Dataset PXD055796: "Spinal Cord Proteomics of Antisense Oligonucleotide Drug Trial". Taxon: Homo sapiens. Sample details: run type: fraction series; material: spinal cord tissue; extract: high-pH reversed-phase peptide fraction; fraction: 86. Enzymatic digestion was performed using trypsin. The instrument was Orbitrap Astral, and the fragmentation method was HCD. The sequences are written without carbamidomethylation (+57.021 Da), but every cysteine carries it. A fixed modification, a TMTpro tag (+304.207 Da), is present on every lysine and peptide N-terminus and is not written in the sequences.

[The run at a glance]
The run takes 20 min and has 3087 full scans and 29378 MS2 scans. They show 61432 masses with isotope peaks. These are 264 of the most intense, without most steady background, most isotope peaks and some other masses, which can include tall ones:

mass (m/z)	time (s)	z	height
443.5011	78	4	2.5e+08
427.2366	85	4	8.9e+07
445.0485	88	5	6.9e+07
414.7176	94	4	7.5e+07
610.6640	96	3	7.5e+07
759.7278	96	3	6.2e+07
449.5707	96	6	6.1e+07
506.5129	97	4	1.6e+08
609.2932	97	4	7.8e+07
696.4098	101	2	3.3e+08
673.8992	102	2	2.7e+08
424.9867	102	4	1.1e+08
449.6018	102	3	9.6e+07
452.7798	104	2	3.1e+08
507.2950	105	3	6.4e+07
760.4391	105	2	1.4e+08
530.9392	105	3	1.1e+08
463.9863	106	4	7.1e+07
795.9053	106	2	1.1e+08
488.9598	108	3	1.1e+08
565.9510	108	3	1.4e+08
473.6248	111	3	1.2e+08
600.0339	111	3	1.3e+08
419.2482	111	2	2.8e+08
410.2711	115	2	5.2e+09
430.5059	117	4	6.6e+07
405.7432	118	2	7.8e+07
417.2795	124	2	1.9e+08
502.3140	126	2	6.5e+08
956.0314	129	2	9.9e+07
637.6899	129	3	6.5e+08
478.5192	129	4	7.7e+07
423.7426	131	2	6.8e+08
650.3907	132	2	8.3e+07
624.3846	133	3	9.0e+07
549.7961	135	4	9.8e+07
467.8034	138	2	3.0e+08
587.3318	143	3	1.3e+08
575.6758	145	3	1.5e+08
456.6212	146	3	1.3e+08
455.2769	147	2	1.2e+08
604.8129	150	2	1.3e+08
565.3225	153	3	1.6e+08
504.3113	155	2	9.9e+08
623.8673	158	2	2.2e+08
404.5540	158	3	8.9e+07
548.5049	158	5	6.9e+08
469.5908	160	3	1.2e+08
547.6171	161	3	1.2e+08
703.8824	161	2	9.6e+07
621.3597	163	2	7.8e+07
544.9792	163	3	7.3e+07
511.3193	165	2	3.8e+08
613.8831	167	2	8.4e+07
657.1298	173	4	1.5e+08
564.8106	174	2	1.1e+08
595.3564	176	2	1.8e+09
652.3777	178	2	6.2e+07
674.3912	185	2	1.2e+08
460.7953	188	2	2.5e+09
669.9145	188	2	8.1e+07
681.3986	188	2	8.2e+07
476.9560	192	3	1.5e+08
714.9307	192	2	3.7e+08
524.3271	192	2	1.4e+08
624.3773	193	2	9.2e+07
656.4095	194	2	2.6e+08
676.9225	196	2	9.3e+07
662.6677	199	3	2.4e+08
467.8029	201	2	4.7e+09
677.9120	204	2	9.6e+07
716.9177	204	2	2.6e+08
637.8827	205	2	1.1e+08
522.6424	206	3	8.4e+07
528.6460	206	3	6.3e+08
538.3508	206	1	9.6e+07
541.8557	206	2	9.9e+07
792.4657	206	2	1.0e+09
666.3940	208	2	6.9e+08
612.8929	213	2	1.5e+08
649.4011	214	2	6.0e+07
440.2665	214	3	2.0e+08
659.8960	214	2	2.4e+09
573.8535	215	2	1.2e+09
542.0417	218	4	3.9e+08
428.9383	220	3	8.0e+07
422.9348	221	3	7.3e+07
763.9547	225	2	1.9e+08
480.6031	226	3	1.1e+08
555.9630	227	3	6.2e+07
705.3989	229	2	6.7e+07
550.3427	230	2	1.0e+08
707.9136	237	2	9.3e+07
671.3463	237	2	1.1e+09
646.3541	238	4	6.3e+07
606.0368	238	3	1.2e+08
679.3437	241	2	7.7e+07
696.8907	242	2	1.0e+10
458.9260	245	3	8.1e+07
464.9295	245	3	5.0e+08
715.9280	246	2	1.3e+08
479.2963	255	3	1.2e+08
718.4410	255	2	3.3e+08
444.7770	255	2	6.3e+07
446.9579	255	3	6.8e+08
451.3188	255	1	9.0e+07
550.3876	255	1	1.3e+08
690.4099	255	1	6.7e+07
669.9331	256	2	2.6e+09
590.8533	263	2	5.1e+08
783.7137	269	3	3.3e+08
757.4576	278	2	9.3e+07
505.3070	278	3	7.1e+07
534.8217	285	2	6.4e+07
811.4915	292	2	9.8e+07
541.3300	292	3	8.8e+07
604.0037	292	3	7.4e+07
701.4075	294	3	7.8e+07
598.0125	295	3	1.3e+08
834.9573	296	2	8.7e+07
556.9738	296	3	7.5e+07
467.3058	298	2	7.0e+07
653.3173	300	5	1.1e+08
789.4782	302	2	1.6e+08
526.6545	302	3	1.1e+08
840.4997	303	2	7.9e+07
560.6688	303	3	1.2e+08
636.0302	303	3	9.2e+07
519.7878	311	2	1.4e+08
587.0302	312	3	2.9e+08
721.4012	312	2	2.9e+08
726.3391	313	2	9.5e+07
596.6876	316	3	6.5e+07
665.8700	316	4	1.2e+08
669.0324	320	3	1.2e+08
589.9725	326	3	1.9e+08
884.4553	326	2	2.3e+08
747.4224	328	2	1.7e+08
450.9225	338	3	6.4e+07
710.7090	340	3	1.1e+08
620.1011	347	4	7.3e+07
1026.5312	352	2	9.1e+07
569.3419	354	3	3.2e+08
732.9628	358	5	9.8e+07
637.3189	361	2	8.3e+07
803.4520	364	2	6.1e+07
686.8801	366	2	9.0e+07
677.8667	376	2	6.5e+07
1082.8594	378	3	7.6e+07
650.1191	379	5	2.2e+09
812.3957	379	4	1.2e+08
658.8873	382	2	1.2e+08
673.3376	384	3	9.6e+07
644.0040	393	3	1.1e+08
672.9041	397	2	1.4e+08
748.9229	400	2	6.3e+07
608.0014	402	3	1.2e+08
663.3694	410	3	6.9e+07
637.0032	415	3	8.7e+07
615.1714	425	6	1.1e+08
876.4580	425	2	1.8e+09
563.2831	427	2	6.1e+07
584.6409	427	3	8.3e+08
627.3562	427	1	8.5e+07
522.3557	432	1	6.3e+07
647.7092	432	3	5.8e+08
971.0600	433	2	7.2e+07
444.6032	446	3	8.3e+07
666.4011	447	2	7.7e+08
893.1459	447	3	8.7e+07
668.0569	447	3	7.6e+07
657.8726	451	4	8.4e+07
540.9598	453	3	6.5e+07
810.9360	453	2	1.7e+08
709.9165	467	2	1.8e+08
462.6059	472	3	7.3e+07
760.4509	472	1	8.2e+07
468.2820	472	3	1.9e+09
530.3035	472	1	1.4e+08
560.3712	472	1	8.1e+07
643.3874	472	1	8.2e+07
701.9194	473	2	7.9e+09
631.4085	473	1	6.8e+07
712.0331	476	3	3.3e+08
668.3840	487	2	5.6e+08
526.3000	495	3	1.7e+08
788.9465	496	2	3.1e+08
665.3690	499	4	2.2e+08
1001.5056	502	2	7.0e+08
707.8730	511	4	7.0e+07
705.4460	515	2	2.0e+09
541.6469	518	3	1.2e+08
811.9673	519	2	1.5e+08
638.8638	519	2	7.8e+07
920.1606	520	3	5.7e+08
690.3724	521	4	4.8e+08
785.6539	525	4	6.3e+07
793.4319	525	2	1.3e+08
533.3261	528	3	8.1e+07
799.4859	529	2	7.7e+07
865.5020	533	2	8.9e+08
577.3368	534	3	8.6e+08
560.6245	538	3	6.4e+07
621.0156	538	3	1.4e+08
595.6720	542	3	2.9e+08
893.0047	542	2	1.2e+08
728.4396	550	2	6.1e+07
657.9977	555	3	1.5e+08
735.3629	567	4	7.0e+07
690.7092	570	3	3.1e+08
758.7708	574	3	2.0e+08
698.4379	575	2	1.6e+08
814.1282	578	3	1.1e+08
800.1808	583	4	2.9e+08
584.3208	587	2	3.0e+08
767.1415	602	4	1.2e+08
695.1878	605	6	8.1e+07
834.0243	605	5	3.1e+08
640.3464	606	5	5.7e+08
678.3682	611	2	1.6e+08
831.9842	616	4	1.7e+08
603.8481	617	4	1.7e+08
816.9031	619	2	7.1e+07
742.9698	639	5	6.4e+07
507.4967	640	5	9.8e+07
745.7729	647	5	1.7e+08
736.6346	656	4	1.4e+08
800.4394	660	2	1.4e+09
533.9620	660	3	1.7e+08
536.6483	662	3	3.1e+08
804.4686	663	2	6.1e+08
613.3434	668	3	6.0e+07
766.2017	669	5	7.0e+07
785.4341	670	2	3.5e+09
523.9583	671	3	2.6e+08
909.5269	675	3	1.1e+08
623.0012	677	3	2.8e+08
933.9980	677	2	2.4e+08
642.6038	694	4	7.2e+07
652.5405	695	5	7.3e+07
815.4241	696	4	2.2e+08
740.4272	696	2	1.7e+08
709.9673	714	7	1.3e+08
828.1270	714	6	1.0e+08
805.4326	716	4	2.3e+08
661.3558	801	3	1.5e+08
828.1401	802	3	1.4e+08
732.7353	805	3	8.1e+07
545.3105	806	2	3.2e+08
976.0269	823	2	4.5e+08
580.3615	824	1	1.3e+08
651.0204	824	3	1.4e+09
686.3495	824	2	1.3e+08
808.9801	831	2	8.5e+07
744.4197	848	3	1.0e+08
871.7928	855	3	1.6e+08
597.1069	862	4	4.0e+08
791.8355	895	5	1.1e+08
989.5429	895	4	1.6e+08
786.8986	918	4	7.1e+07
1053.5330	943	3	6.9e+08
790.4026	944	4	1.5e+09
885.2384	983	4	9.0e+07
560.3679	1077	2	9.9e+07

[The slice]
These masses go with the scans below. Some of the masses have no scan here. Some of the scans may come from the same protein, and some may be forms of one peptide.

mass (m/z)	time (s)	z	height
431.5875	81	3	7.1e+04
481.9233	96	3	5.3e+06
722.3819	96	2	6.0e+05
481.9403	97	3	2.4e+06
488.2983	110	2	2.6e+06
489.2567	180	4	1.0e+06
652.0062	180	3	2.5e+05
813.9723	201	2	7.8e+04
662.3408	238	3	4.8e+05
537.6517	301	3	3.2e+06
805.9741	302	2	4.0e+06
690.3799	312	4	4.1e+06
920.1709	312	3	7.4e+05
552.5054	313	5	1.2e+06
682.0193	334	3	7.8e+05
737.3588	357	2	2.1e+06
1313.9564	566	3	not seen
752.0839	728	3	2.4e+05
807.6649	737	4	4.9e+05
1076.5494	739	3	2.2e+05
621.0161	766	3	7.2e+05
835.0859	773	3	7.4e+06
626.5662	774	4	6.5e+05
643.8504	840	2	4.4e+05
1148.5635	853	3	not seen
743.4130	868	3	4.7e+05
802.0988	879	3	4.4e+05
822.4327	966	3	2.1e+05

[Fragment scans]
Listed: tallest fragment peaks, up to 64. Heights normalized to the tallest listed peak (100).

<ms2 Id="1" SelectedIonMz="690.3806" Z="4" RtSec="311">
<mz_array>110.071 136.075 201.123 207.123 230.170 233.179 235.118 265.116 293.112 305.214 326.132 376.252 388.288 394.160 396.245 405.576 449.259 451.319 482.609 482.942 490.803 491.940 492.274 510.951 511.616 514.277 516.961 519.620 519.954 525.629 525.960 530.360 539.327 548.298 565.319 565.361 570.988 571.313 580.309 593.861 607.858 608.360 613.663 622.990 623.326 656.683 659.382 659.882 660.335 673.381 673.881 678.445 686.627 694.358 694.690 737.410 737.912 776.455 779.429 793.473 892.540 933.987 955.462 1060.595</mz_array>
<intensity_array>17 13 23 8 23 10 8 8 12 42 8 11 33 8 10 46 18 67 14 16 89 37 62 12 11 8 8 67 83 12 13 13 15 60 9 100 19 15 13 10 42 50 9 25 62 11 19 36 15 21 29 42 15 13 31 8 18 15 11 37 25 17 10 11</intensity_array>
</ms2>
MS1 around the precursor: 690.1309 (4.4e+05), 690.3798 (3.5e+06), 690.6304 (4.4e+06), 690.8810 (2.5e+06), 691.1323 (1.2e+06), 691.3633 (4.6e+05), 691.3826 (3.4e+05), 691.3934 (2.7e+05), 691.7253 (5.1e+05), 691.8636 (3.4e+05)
Ranked matches:
1) AGDKPHMQTYEVDLNK [99%]
From: Succinate dehydrogenase [ubiquinone] iron-sulfur subunit, mitochondrial (SDHB, P21912)
Fragment ions: {"y2": 565.361, "b4++": 490.803, "y1": 451.319, "b8+++ iso1": 492.274, "b3": 548.298, "b6++ iso1": 608.360, "b6+++": 405.576, "b6++": 607.858, "intact tag": 305.214, "y3": 678.445, "b8+++": 491.940, "y4": 793.473, "b13+++ iso1": 694.690, "b7++ iso1": 673.881, "y5": 892.540, "b11+++": 622.990, "b7++": 673.381, "b7+++": 449.259, "b11++": 933.987, "immonium H": 110.071, "y4-NH3": 776.455, "b5++": 539.327, "int(KP)": 530.360, "b9+++ iso1": 525.960, "b13+++": 694.358, "immonium Y": 136.075, "int(YE)": 293.112, "b9+++": 525.629, "b9-NH3++": 779.429, "b1": 376.252, "int(TY)": 265.116, "b8++": 737.410, "int(TYE)": 394.160, "int(PH-CO)": 207.123, "int(PH)": 235.118}

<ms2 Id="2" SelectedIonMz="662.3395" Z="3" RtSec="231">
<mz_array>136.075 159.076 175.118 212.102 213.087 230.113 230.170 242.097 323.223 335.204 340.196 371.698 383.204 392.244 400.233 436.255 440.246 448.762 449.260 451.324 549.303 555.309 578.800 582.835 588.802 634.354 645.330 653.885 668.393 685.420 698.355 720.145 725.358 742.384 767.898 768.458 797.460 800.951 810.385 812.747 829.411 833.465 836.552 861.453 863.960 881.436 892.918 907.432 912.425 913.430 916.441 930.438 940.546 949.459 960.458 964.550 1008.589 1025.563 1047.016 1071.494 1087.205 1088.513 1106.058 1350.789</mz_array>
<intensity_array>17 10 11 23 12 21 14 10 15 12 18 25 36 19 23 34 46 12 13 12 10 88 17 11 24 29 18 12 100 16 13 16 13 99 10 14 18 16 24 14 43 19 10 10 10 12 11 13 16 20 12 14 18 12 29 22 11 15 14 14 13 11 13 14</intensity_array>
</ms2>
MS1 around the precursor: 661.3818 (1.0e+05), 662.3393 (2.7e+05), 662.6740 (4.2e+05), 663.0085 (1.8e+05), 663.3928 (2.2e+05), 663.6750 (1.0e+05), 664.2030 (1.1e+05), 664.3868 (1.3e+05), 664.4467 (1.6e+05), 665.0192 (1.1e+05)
Ranked matches:
1) SYLQTQMSPGSTPQR [99%]
From: Peroxisomal acyl-coenzyme A oxidase 2 (ACOX2, Q99424)
Fragment ions: {"b3": 668.393, "y7": 742.384, "b2": 555.309, "y8": 829.411, "y3-NH3": 383.204, "y9": 960.458, "y7++": 371.698, "int(QT-H2O)": 212.102, "y3": 400.233, "int(QT)": 230.113, "b1": 392.244, "y6": 645.330, "immonium Y": 136.075, "b6": 1025.563, "y10-NH3": 1071.494, "y7-NH3": 725.358, "y1": 175.118, "y10": 1088.513}

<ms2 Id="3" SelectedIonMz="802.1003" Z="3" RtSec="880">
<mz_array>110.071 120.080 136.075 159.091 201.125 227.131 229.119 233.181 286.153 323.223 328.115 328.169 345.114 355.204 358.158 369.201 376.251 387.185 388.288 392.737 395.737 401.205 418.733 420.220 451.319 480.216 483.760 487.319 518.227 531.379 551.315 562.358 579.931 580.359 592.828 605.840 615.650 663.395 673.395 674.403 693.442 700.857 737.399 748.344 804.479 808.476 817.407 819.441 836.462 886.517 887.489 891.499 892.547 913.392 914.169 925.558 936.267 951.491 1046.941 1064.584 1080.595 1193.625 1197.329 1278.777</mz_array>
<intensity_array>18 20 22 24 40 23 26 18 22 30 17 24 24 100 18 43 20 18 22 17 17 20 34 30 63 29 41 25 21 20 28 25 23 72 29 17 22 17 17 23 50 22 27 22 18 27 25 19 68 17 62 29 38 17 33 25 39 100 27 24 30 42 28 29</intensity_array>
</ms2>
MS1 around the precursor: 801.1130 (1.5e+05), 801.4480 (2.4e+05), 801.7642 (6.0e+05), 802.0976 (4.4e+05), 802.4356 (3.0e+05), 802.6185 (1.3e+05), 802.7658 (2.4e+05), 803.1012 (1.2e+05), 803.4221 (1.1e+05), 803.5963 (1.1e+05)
Ranked matches:
1) M(ox)VWVDLEMTGLDIEK isolated at M+1 [99%]
From: Oligoribonuclease, mitochondrial (REXO2, Q9Y3B8)
Fragment ions: {"b5": 951.491, "y2": 580.359, "b4": 836.462, "y1": 451.319, "b5-CH4SO": 887.489, "y3": 693.442, "b7": 1193.625, "b2": 551.315, "y4": 808.476, "b3": 737.399, "y2-H2O": 562.358, "b2-CH4SO": 487.319, "b6": 1064.584, "immonium W": 159.091, "b3-CH4SO iso1": 674.403, "int(DLE)": 358.158, "int(TGLD)": 387.185, "y4-H2O++": 395.737, "b3-CH4SO": 673.395, "y8++": 605.840}

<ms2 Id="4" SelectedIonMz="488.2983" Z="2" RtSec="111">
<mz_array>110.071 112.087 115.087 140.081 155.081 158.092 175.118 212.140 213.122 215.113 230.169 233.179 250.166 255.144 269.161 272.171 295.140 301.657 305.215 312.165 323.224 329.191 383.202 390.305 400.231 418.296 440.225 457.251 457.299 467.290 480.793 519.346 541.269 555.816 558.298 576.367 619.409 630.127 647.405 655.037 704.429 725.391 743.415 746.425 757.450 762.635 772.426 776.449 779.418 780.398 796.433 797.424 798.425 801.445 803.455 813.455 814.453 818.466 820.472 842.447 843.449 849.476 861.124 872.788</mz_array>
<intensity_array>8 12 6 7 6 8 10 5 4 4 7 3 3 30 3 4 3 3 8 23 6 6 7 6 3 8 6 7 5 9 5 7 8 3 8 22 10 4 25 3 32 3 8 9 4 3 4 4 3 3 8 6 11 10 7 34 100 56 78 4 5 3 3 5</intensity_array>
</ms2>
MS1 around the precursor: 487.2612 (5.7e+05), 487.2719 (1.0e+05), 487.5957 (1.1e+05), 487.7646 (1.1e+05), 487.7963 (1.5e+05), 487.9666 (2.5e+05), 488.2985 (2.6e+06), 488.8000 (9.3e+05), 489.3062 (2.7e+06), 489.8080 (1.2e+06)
Ranked matches:
1) LTGAGPR [99%]
From: Carnosine synthase 1 (CARNS1, A5YM72)
Fragment ions: {"b5": 704.429, "y2-NH3": 255.144, "b4": 647.405, "y3-NH3": 312.165, "b3": 576.367, "immonium R-NH3": 112.087, "a4": 619.409, "y1": 175.118, "y6-NH3": 541.269, "intact tag": 305.215, "y1-NH3": 158.092, "y6": 558.298, "b1": 418.296, "y4-NH3": 383.202, "y5": 457.251, "b2": 519.346, "a1": 390.305, "y3": 329.191, "y5-NH3": 440.225, "y2": 272.171, "y4": 400.231}

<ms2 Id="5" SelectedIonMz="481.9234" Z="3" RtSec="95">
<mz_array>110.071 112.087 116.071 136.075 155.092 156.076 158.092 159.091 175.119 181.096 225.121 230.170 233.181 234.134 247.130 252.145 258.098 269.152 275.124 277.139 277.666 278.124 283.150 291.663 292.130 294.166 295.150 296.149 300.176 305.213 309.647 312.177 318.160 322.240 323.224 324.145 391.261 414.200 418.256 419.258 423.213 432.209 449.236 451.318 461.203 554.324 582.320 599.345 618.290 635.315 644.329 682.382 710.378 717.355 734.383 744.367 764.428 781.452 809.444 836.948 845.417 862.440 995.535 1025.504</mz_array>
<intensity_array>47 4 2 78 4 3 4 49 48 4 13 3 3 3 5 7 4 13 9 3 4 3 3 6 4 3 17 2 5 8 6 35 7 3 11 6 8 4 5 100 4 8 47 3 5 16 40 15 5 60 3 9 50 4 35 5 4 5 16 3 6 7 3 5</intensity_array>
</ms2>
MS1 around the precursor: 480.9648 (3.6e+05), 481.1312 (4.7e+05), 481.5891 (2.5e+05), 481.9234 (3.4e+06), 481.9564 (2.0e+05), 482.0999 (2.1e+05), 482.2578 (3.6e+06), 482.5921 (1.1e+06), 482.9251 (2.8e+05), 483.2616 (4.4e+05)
Ranked matches:
1) NYQVWHHR [99%]
From: Protein farnesyltransferase/geranylgeranyltransferase type-1 subunit alpha (FNTA, P49354)
Fragment ions: {"b1": 419.258, "immonium Y": 136.075, "y4": 635.315, "b3": 710.378, "immonium W": 159.091, "y1": 175.119, "y3": 449.236, "immonium H": 110.071, "b2": 582.320, "y5": 734.383, "y2": 312.177, "y2-NH3": 295.150, "a2": 554.324, "b4": 809.444, "y3++": 225.121, "a3": 682.382, "int(HH)": 275.124, "intact tag": 305.213, "y3-NH3": 432.209, "a1": 391.261, "y6": 862.440, "y4++": 318.160, "y6-NH3": 845.417, "y4-NH3++": 309.647, "int(WH)": 324.145, "int(WHH)": 461.203, "y7": 1025.504, "y4-NH3": 618.290, "a4": 781.452, "int(HH-CO)": 247.130, "y6-NH3++": 423.213, "y5-NH3": 717.355, "int(YQ)": 292.130, "y1-NH3": 158.092, "immonium R-NH3": 112.087, "y2-H2O": 294.166, "int(WH-CO)": 296.149}

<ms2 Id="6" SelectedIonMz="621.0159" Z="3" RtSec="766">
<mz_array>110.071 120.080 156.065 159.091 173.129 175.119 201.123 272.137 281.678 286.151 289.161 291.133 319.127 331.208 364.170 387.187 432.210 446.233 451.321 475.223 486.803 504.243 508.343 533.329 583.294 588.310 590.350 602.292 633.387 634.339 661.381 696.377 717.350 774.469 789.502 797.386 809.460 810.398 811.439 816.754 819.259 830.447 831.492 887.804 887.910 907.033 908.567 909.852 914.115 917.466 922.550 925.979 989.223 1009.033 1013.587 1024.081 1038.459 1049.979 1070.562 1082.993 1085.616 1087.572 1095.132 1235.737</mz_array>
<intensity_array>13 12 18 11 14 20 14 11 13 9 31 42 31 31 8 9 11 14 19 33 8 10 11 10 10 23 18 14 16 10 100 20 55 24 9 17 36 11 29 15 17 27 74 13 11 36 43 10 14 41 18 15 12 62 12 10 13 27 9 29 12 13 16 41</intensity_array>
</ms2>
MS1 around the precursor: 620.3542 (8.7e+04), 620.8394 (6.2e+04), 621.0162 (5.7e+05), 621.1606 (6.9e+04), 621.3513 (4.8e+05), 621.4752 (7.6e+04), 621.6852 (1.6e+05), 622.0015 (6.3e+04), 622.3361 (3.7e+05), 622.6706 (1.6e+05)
Ranked matches:
1) LDGALGLSLEIGENR [99%]
From: PIH1 domain-containing protein 1 (PIH1D1, Q9NWS0)
Fragment ions: {"b4": 661.381, "b6": 831.492, "y6": 717.350, "y8": 917.466, "y4": 475.223, "y2": 289.161, "y7": 830.447, "b5": 774.469, "y5": 588.310, "y1": 175.119, "b3": 590.350, "a4": 633.387, "y10": 1087.572, "b8-H2O": 1013.587, "y2-NH3": 272.137, "b2": 533.329, "y10-NH3": 1070.562}

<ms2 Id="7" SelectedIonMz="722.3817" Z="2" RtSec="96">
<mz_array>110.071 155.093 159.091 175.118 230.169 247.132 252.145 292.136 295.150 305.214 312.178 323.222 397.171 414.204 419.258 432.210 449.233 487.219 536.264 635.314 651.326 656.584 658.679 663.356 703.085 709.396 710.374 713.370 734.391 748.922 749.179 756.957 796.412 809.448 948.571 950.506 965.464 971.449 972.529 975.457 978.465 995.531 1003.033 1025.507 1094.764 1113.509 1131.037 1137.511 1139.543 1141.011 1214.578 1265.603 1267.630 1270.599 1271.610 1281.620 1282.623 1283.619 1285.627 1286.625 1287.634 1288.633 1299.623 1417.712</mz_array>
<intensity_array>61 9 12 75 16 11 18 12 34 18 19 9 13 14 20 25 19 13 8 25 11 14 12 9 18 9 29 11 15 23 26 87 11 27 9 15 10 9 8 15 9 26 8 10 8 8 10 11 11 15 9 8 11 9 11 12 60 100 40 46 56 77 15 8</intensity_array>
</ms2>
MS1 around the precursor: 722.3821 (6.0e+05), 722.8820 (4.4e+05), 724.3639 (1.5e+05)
Same neutral mass as scan 5, in a different charge state and at about the same time. Recurring here: scan 5's b3, b4, y1, y2, y3, y4, y5 and y7.
Ranked matches:
1) NYQVWHHR [99%]
From: Protein farnesyltransferase/geranylgeranyltransferase type-1 subunit alpha (FNTA, P49354)
Fragment ions: {"y1": 175.118, "immonium H": 110.071, "y2-NH3": 295.150, "b3": 710.374, "b4": 809.448, "b5": 995.531, "y4": 635.314, "y3-NH3": 432.210, "b1": 419.258, "y2": 312.178, "y3": 449.233, "intact tag": 305.214, "y5": 734.391, "immonium W": 159.091, "p-H2O++": 713.370, "y7": 1025.507}

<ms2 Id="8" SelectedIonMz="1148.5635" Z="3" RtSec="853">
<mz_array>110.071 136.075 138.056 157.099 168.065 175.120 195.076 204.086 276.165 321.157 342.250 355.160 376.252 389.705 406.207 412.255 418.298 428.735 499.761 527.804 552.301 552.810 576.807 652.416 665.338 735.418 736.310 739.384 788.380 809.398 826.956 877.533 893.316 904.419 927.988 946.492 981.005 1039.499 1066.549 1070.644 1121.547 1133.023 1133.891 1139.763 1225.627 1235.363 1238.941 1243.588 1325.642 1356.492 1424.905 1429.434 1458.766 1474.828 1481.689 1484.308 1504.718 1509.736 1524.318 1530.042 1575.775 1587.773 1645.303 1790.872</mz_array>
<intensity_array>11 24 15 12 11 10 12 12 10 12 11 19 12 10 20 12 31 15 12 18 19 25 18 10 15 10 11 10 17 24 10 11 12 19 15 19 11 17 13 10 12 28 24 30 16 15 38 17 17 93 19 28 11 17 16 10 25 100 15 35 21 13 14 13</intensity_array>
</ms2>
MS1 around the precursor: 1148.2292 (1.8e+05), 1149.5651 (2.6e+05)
Ranked matches:
1) LP(ox)GFTETAACMPTGLAPEQEAQMVQAAFR isolated at M+1 [40%]
2) LPGFTETAACM(ox)PTGLAPEQEAQMVQAAFR isolated at M+1 [10%]
Positional isomers that this scan does not fully resolve.
From: Carnosine synthase 1 (CARNS1, A5YM72), if the peptide is right
Fragment ions, taking the likeliest candidate: {"b1": 418.298, "y13": 1504.718, "y14": 1575.775, "y14++": 788.380, "b11-H2O": 1481.689, "y1": 175.120}

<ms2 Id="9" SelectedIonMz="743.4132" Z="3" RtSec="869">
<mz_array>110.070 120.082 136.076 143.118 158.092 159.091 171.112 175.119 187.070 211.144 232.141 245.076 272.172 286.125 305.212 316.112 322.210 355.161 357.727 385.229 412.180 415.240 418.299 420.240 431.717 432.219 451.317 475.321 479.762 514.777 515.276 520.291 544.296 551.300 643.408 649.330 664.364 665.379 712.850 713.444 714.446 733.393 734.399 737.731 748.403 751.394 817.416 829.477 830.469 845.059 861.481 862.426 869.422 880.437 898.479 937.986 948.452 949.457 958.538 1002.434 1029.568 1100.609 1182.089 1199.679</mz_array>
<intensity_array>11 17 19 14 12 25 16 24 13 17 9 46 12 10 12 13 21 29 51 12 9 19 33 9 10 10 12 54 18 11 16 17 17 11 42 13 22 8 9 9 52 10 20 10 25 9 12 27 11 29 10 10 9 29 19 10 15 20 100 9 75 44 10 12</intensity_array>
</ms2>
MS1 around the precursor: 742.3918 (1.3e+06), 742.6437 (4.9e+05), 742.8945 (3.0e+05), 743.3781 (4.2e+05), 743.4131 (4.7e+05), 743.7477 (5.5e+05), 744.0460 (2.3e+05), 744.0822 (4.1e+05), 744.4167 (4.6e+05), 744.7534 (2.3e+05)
Ranked matches:
1) LGPAADEAVAAPLVETMLR [99%]
From: Carnosine synthase 1 (CARNS1, A5YM72)
Fragment ions: {"y8": 958.538, "b8": 1029.568, "b2": 475.321, "b5": 714.446, "int(DE)": 245.076, "y10": 1100.609, "b4": 643.408, "b1": 418.299, "int(PAAD)": 355.161, "b6": 829.477, "y6": 748.403, "y1": 175.119, "int(PL)": 211.144, "y4": 520.291, "int(AV)": 171.112, "int(AV-CO)": 143.118, "int(AD)": 187.070, "y5": 649.330, "int(ADE)": 316.112, "intact tag": 305.212, "y1-NH3": 158.092, "p-NH3+++": 737.731, "y7": 861.481}

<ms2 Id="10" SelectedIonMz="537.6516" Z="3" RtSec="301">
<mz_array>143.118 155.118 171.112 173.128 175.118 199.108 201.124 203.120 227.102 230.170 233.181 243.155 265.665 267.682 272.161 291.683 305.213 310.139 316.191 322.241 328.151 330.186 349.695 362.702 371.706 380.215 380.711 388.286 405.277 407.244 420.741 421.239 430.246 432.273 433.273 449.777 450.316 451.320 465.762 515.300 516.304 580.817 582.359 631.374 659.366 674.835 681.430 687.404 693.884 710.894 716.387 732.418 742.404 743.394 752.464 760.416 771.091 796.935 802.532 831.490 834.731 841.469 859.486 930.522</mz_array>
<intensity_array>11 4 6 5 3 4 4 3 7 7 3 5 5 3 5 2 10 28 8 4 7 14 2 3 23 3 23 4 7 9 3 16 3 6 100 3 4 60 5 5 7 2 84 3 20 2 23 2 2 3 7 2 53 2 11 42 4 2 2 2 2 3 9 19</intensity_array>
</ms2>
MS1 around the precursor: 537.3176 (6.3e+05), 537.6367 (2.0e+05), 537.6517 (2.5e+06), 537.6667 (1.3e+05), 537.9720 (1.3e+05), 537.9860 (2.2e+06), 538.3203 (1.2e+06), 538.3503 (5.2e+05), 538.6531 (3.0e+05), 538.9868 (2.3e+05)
Ranked matches:
1) QPETVAVMK [99%]
From: Carboxypeptidase M (CPM, P14384)
Fragment ions: {"b1": 433.273, "y2": 582.359, "y1": 451.320, "b4-H2O": 742.404, "b4": 760.416, "int(PET-H2O)": 310.139, "y3": 681.430, "b3": 659.366, "b6": 930.522, "y4": 752.464, "int(VA-CO)": 143.118, "intact tag": 305.213, "b5": 859.486, "int(PET)": 328.151, "int(PE)": 227.102, "a1": 405.277, "int(VA)": 171.112, "int(TVA)": 272.161, "int(TV-CO)": 173.128, "int(PE-CO)": 199.108, "int(TV)": 201.124, "b5-H2O": 841.469, "a3": 631.374, "a5": 831.490, "a4": 732.418, "y2++": 291.683, "b4-NH3": 743.394}

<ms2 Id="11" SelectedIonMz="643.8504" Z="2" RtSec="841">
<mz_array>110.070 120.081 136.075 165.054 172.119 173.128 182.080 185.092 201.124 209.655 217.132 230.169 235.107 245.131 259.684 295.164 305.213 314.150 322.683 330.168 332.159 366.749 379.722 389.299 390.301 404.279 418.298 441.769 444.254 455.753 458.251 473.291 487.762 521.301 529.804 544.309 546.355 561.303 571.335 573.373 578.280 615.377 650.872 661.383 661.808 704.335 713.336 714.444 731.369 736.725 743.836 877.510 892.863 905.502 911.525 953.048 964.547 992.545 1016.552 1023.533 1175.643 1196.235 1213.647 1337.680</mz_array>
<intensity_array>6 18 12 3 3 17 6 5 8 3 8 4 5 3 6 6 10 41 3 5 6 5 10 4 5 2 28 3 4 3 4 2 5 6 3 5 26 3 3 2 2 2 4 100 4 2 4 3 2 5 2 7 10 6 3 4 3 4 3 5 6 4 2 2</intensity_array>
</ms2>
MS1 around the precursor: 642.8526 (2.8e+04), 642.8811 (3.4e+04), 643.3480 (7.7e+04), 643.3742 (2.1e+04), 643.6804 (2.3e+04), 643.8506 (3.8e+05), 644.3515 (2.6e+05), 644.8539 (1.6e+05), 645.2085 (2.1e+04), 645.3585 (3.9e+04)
Ranked matches:
1) LQDPFSLY [98%]
From: Succinate dehydrogenase [ubiquinone] iron-sulfur subunit, mitochondrial (SDHB, P21912)
Fragment ions: {"b3": 661.383, "int(PFS-H2O)": 314.150, "b1": 418.298, "b2": 546.355, "immonium F": 120.081, "int(SL-CO)": 173.128, "immonium Y": 136.075, "intact tag": 305.213, "int(SL)": 201.124, "a5": 877.510, "int(PFS)": 332.159, "y1": 182.080, "y2": 295.164, "b5": 905.502, "a1": 390.301, "int(FS)": 235.107}

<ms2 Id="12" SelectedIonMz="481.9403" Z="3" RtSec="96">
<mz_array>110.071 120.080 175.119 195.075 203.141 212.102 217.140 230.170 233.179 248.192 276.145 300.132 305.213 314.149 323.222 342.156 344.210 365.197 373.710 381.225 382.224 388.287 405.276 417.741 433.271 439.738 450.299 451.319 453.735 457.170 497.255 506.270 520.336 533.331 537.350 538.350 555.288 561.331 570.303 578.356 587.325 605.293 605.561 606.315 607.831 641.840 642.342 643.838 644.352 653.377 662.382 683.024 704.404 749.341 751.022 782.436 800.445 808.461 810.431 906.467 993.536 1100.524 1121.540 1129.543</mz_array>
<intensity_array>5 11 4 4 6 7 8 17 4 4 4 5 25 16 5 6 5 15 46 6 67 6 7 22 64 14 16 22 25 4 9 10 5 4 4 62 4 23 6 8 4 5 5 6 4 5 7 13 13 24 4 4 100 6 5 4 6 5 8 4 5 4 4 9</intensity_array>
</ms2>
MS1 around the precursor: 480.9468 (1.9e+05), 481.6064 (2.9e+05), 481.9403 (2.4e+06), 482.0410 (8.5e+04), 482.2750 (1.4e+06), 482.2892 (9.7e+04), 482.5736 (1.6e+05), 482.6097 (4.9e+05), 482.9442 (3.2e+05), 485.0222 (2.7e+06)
Ranked matches: no confident match

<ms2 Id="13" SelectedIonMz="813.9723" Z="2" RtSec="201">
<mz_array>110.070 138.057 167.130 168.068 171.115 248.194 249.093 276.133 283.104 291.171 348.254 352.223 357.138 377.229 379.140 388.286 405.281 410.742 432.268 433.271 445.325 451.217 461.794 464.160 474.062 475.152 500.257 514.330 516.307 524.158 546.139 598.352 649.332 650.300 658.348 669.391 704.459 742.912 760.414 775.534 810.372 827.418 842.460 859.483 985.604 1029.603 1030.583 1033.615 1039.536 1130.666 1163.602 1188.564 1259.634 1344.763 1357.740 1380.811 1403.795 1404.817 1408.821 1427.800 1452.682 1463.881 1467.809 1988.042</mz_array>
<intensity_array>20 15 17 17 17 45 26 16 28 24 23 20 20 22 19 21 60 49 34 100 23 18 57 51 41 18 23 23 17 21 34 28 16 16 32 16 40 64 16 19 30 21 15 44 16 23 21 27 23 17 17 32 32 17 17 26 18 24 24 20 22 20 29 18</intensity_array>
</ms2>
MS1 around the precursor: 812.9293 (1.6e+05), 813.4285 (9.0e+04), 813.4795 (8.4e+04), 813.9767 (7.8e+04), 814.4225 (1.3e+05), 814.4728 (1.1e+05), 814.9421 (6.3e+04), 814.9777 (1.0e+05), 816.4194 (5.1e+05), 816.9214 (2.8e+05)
Against scan 10, the neutral mass is about 16.00 Da heavier. Recurring here: scan 10's b1, b4 and b5. Shifted by that mass: that scan's y2 to 598.352.
Ranked matches:
1) QPETVAVM(ox)K [95%]
From: Carboxypeptidase M (CPM, P14384)
Fragment ions: {"b1": 433.271, "a1": 405.281, "b5": 859.483, "y4-CH4SO": 704.459, "y2": 598.352, "y7-CH4SO": 1033.615, "y8-CH4SO": 1130.666, "b4": 760.414, "b5-NH3": 842.460}

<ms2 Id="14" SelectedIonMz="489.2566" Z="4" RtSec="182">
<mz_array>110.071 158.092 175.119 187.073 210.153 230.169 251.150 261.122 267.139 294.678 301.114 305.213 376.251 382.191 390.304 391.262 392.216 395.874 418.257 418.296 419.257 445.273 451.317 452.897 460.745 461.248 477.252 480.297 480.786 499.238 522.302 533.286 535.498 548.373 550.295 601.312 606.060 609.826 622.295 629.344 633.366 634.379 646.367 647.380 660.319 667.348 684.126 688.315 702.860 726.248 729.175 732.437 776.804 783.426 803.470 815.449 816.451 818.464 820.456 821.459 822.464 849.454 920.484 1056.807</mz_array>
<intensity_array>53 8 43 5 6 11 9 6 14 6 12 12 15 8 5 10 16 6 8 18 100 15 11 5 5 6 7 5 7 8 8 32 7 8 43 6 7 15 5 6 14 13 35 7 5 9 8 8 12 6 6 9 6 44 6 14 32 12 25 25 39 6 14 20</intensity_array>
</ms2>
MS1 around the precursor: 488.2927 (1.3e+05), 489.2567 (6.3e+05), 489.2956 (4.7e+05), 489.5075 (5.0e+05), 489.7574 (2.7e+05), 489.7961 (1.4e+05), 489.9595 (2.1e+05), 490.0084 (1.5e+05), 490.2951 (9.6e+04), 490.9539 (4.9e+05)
Ranked matches:
1) NMADGQLHHIMINR [99%]
From: Contactin-associated protein-like 4 (CNTNAP4, Q9C0A0)
Fragment ions: {"b1": 419.257, "immonium H": 110.071, "y6": 783.426, "b2": 550.295, "y1": 175.119, "y5": 646.367, "y4": 533.286, "y6++": 392.216, "y10++": 609.826, "y7": 920.484, "y12++": 702.860, "intact tag": 305.213, "int(DGQ)": 301.114, "a1": 391.262, "y11++": 667.348, "int(LH)": 251.150, "a2": 522.302, "y1-NH3": 158.092, "int(HIM)": 382.191, "y5-NH3": 629.344, "y10-NH3++": 601.312, "y7++ iso1": 461.248, "y7++": 460.745}

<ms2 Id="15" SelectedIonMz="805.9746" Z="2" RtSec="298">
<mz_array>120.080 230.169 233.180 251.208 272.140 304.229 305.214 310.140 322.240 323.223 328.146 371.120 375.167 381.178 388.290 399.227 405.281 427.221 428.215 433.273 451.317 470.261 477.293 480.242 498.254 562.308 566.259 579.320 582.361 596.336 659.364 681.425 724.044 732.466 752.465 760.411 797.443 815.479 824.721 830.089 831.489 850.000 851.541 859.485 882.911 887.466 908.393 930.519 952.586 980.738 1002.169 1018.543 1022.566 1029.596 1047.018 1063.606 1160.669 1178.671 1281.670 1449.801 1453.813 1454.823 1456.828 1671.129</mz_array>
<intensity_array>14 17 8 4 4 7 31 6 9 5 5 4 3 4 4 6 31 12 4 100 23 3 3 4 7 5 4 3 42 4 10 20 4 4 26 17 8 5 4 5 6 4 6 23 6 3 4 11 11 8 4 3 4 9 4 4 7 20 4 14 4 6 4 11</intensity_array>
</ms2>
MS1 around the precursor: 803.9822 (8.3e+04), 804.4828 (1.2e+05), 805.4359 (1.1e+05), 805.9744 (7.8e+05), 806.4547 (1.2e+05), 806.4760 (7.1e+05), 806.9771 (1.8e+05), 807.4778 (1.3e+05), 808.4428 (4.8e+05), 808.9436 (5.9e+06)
The same neutral mass as scan 10, in a different charge state and at about the same time. The peaks in common include scan 10's b3, b4, b5, b6, y1, y2, y3 and y4.
Ranked matches:
1) QPETVAVMK [99%]
From: Carboxypeptidase M (CPM, P14384)
Fragment ions: {"b1": 433.273, "y2": 582.361, "intact tag": 305.214, "a1": 405.281, "y4": 752.465, "b5": 859.485, "y1": 451.317, "y3": 681.425, "y8": 1178.671, "b4": 760.411, "int(PETV)": 427.221, "b6": 930.519, "y6": 952.586, "b3": 659.364, "b7": 1029.596, "int(PETVA)": 498.254, "y8-H2O": 1160.669, "a5": 831.489, "y5": 851.541, "y7-H2O": 1063.606}

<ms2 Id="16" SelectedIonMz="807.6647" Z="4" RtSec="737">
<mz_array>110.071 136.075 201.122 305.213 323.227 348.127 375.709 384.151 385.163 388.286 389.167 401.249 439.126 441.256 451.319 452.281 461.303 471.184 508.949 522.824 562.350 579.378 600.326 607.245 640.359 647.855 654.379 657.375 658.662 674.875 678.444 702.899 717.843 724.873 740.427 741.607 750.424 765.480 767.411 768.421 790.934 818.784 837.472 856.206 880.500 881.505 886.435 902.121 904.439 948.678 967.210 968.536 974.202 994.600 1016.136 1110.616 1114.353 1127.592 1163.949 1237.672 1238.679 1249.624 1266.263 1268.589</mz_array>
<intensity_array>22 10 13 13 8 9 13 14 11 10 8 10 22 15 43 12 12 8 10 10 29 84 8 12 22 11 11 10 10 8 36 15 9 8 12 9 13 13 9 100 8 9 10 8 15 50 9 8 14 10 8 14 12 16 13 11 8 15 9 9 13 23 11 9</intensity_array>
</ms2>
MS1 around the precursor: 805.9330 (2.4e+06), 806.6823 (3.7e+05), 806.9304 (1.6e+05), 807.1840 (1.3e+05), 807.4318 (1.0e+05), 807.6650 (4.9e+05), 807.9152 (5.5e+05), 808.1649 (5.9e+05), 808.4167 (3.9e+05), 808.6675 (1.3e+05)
Ranked matches:
1) FTSQLLDQGTSQCYDVLSSDVQK [98%]
From: Dihydroxyacetone phosphate acyltransferase (GNPAT, O15228)
Fragment ions: {"b4": 768.421, "y2": 579.378, "b5": 881.505, "y1": 451.319, "y3": 678.444, "y2-NH3": 562.350, "int(CYD)": 439.126, "b3": 640.359, "b6": 994.600, "y5": 880.500, "intact tag": 305.213, "int(LS)": 201.122, "b8 iso1": 1238.679, "a4": 740.427, "b1": 452.281, "y9++": 647.855, "immonium Y": 136.075, "b8": 1237.672, "int(SSDV)": 389.167}

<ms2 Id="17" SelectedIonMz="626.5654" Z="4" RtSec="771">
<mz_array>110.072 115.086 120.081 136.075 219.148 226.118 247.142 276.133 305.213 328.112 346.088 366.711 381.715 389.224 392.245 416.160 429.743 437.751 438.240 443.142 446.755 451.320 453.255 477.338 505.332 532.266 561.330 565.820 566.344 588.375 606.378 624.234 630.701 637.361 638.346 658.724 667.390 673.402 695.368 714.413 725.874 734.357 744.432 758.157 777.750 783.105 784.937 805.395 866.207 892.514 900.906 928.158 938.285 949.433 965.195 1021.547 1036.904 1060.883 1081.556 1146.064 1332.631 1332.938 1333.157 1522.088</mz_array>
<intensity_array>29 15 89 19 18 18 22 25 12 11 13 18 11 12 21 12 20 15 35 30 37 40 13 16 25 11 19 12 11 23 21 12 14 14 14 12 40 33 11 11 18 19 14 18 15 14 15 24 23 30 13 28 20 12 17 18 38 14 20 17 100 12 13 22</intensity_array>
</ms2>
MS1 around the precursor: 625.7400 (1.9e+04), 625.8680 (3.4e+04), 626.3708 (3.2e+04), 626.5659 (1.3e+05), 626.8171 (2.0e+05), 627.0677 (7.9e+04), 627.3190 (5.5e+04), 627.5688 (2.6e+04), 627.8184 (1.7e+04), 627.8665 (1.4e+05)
Ranked matches:
1) SLTPDDDVFQYLAHTYASR [90%]
From: Carboxypeptidase M (CPM, P14384)
Fragment ions: {"immonium F": 120.081, "int(PDDD)": 443.142, "immonium H": 110.072, "b2": 505.332, "y7": 805.395, "b3-H2O": 588.375, "b3": 606.378, "b1": 392.245, "y9": 1081.556, "y6": 734.357, "immonium Y": 136.075, "a2": 477.338, "y15++": 900.906, "int(DDD)": 346.088, "y16++": 949.433, "intact tag": 305.213, "y9-H2O++": 532.266, "int(PDD)": 328.112}

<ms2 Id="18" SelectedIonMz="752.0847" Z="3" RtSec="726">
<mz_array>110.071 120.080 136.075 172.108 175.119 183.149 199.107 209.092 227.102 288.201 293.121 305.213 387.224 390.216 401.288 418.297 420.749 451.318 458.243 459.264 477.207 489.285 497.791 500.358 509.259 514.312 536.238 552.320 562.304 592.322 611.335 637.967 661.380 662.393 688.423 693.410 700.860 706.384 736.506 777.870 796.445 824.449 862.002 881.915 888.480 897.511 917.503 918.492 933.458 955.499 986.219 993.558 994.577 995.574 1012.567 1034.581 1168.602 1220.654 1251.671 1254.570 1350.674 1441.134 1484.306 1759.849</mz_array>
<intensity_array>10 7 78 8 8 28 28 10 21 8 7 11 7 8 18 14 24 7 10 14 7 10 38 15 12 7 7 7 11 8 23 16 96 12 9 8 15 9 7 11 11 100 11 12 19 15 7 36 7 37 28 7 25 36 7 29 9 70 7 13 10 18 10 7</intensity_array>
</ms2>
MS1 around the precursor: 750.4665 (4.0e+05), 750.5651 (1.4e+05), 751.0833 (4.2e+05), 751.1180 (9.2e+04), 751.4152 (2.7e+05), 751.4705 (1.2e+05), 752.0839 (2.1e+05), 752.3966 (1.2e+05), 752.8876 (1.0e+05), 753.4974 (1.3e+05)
Ranked matches:
1) LENYPIPEPGPNEVLLR [99%]
From: Sorbitol dehydrogenase (SORD, Q00796)
Fragment ions: {"b4": 824.449, "b3": 661.380, "immonium Y": 136.075, "y11": 1220.654, "y9++": 497.791, "b6": 1034.581, "int(PE-CO)": 199.107, "y9": 994.577, "y7++": 420.749, "int(PE)": 227.102, "y3": 401.288, "y4": 500.358, "y8": 897.511, "b1": 418.297, "intact tag": 305.213, "y10++": 562.304, "a4": 796.445, "int(PE-H2O)": 209.092, "y2": 288.201, "y1": 175.119}

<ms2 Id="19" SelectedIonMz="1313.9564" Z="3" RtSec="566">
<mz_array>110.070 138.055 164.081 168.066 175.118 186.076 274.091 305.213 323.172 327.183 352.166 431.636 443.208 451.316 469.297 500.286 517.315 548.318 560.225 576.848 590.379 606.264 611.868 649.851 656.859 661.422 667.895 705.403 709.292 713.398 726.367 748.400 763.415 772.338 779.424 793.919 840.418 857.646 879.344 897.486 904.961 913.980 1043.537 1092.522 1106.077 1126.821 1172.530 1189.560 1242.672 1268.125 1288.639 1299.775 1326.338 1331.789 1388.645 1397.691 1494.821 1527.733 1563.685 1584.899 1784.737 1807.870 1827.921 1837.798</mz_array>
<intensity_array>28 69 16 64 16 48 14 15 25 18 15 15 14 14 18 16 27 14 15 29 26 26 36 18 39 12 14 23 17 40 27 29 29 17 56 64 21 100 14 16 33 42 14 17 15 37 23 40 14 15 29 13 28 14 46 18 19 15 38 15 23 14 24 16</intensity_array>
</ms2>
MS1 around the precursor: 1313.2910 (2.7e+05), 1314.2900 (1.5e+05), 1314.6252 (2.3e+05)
Ranked matches:
1) KAESQCLCPSGWAGAYCDVPNVSCDIAASR isolated at M+2 [90%]
From: Neurogenic locus notch homolog protein 2 (NOTCH2, Q04721)
Fragment ions: {"b11++": 913.980, "y11": 1189.560, "b7++": 713.398, "b6++": 656.859, "y14": 1563.685, "b11-H2O++": 904.961, "b5++": 576.848, "y12": 1288.639, "y5": 517.315, "y11-NH3": 1172.530, "b3++": 469.297, "y10": 1092.522, "y17-NH3": 1837.798, "y1": 175.118, "y5-NH3": 500.286, "b17++": 1268.125, "intact tag": 305.213}

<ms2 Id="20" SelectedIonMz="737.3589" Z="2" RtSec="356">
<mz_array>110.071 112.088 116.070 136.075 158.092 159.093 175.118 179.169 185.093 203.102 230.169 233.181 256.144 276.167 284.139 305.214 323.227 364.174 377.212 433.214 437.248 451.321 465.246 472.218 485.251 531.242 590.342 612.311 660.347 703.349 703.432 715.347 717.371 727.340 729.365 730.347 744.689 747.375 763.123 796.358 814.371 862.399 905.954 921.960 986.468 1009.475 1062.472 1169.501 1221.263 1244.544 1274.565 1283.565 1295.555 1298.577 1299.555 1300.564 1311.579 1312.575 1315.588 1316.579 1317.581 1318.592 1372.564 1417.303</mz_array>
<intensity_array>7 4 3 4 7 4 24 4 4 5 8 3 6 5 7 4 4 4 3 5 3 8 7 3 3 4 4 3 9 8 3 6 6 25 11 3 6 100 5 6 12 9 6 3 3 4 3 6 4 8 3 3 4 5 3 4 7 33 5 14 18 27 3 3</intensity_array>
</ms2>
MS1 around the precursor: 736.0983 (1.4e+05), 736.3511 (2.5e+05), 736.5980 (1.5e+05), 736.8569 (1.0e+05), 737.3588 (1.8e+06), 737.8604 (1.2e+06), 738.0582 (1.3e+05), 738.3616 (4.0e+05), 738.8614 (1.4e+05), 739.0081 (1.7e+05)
Ranked matches:
1) CFDSPWTTR [99%]
From: Volume-regulated anion channel subunit LRRC8A (LRRC8A, Q8IWT6) (or a close relative)
Fragment ions: {"y6": 747.375, "b3": 727.340, "y1": 175.118, "b4": 814.371, "y6-H2O": 729.365, "y7": 862.399, "y5": 660.347, "b1": 465.246, "int(PW)": 284.139, "y1-NH3": 158.092, "int(PW-CO)": 256.144, "b4-H2O": 796.358, "y2": 276.167, "int(TT)": 203.102, "immonium W": 159.093, "int(SP)": 185.093, "immonium R-NH3": 112.088, "y8": 1009.475, "intact tag": 305.214, "int(SPWT)": 472.218, "y3": 377.212, "b2": 612.311, "y6-NH3": 730.347, "a1": 437.248}

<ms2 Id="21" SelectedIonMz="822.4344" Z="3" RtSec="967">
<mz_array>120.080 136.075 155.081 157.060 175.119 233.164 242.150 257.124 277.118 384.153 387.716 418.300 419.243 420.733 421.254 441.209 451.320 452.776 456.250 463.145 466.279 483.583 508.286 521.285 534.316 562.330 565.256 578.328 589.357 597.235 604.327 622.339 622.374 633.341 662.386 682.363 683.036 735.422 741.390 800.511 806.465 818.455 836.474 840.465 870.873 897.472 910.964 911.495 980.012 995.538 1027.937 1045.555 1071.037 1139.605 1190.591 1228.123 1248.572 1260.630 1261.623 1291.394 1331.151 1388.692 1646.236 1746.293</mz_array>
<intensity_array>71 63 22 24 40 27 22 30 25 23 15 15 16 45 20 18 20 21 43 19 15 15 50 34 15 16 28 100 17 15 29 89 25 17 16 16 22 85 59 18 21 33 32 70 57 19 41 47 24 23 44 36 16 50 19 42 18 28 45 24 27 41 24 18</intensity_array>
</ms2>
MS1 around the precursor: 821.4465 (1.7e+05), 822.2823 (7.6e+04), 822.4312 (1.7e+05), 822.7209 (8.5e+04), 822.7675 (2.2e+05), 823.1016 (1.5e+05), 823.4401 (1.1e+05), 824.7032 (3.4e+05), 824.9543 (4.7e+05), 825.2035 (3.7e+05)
Ranked matches:
1) ESTITLQQAEYEFLSFVR [99%]
From: Oligoribonuclease, mitochondrial (REXO2, Q9Y3B8)
Fragment ions: {"b3": 622.339, "b4": 735.422, "immonium F": 120.080, "immonium Y": 136.075, "y4": 508.286, "y11": 1388.692, "y1": 175.119, "b2": 521.285, "b5-H2O": 818.455, "b5": 836.474, "b3-H2O": 604.327, "y10": 1260.630, "y3": 421.254, "y7": 897.472}

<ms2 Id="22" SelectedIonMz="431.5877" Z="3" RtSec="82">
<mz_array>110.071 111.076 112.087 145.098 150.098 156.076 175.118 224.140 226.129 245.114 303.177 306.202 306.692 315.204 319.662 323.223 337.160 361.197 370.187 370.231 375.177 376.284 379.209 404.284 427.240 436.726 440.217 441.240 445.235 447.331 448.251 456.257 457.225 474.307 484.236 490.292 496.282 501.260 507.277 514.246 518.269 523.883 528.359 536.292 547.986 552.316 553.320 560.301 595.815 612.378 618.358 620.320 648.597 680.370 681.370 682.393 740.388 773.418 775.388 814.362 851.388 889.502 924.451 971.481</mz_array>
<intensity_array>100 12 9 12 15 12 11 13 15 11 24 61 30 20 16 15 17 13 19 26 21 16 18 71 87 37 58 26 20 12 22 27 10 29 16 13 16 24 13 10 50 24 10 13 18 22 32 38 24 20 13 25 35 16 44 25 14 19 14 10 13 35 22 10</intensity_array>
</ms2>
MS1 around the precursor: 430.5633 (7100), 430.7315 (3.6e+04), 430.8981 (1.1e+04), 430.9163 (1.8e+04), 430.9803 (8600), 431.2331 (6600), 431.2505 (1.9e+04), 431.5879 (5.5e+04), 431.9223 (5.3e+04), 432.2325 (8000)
Ranked matches:
1) VAHQLHQR [90%]
From: Sushi domain-containing protein 2 (SUSD2, Q9UGT4)
Fragment ions: {"immonium H": 110.071, "b1": 404.284, "y5": 681.370, "y7-NH3++": 436.726, "y4": 553.320, "b3++": 306.692, "y2": 303.177, "y7++": 445.235, "b3": 612.378, "int(HQL)": 379.209, "int(AHQ)": 337.160, "a1": 376.284, "y4-NH3": 536.292, "y1": 175.118, "immonium R-NH3": 112.087}

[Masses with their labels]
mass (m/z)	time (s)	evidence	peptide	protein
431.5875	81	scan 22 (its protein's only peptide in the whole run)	VAHQLHQR	SUSD2 (rests on one peptide)
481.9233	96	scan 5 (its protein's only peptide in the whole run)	NYQVWHHR	FNTA (rests on one peptide)
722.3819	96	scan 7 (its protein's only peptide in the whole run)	NYQVWHHR	FNTA (rests on one peptide)
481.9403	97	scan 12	unlabelled	-
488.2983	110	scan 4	LTGAGPR	CARNS1
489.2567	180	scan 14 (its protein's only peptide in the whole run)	NMADGQLHHIMINR	CNTNAP4 (rests on one peptide)
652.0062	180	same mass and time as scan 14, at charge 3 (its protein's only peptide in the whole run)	NMADGQLHHIMINR	CNTNAP4 (rests on one peptide)
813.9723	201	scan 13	QPETVAVM(ox)K	CPM
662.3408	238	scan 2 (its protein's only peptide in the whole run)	SYLQTQMSPGSTPQR	ACOX2 (rests on one peptide)
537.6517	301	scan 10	QPETVAVMK	CPM
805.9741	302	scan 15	QPETVAVMK	CPM
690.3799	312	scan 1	AGDKPHMQTYEVDLNK	SDHB
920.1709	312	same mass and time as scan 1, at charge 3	AGDKPHMQTYEVDLNK	SDHB
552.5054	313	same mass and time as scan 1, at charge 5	AGDKPHMQTYEVDLNK	SDHB
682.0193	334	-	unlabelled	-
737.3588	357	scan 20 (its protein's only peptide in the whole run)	CFDSPWTTR	LRRC8A (or a close relative) (rests on one peptide)
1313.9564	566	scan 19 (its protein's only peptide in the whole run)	KAESQCLCPSGWAGAYCDVPNVSCDIAASR isolated at M+2	NOTCH2 (rests on one peptide)
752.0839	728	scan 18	LENYPIPEPGPNEVLLR	SORD
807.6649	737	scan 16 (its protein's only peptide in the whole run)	FTSQLLDQGTSQCYDVLSSDVQK	GNPAT (rests on one peptide)
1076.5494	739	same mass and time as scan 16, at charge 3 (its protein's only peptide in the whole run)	FTSQLLDQGTSQCYDVLSSDVQK	GNPAT (rests on one peptide)
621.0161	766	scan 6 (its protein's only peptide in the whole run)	LDGALGLSLEIGENR	PIH1D1 (rests on one peptide)
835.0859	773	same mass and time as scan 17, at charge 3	SLTPDDDVFQYLAHTYASR	CPM
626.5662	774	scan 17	SLTPDDDVFQYLAHTYASR	CPM
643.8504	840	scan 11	LQDPFSLY	SDHB
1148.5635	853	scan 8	LP(ox)GFTETAACMPTGLAPEQEAQMVQAAFR isolated at M+1 (only a guess)	CARNS1, if the peptide is right
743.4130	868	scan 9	LGPAADEAVAAPLVETMLR	CARNS1
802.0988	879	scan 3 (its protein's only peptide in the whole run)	M(ox)VWVDLEMTGLDIEK isolated at M+1	REXO2 (rests on one peptide)
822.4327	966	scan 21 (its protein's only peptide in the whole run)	ESTITLQQAEYEFLSFVR	REXO2 (rests on one peptide)

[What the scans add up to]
- Scans 1 and 11: 2 peptides of Succinate dehydrogenase [ubiquinone] iron-sulfur subunit, mitochondrial (SDHB, P21912). These scans cover residues 52-67 and 234-241 of its 280 residues.
- Scans 3 and 21: 2 peptides of Oligoribonuclease, mitochondrial (REXO2, Q9Y3B8). These scans cover residues 43-57 and 112-129 of its 237 residues.
- Scans 4 and 9: 2 peptides of Carnosine synthase 1 (CARNS1, A5YM72). These scans cover residues 366-384 and 680-686 of its 827 residues. Scan 8 may belong here too.
- Scans 10, 13, 15 and 17: 2 peptides of Carboxypeptidase M (CPM, P14384). These scans cover residues 168-176 and 214-232 of its 443 residues.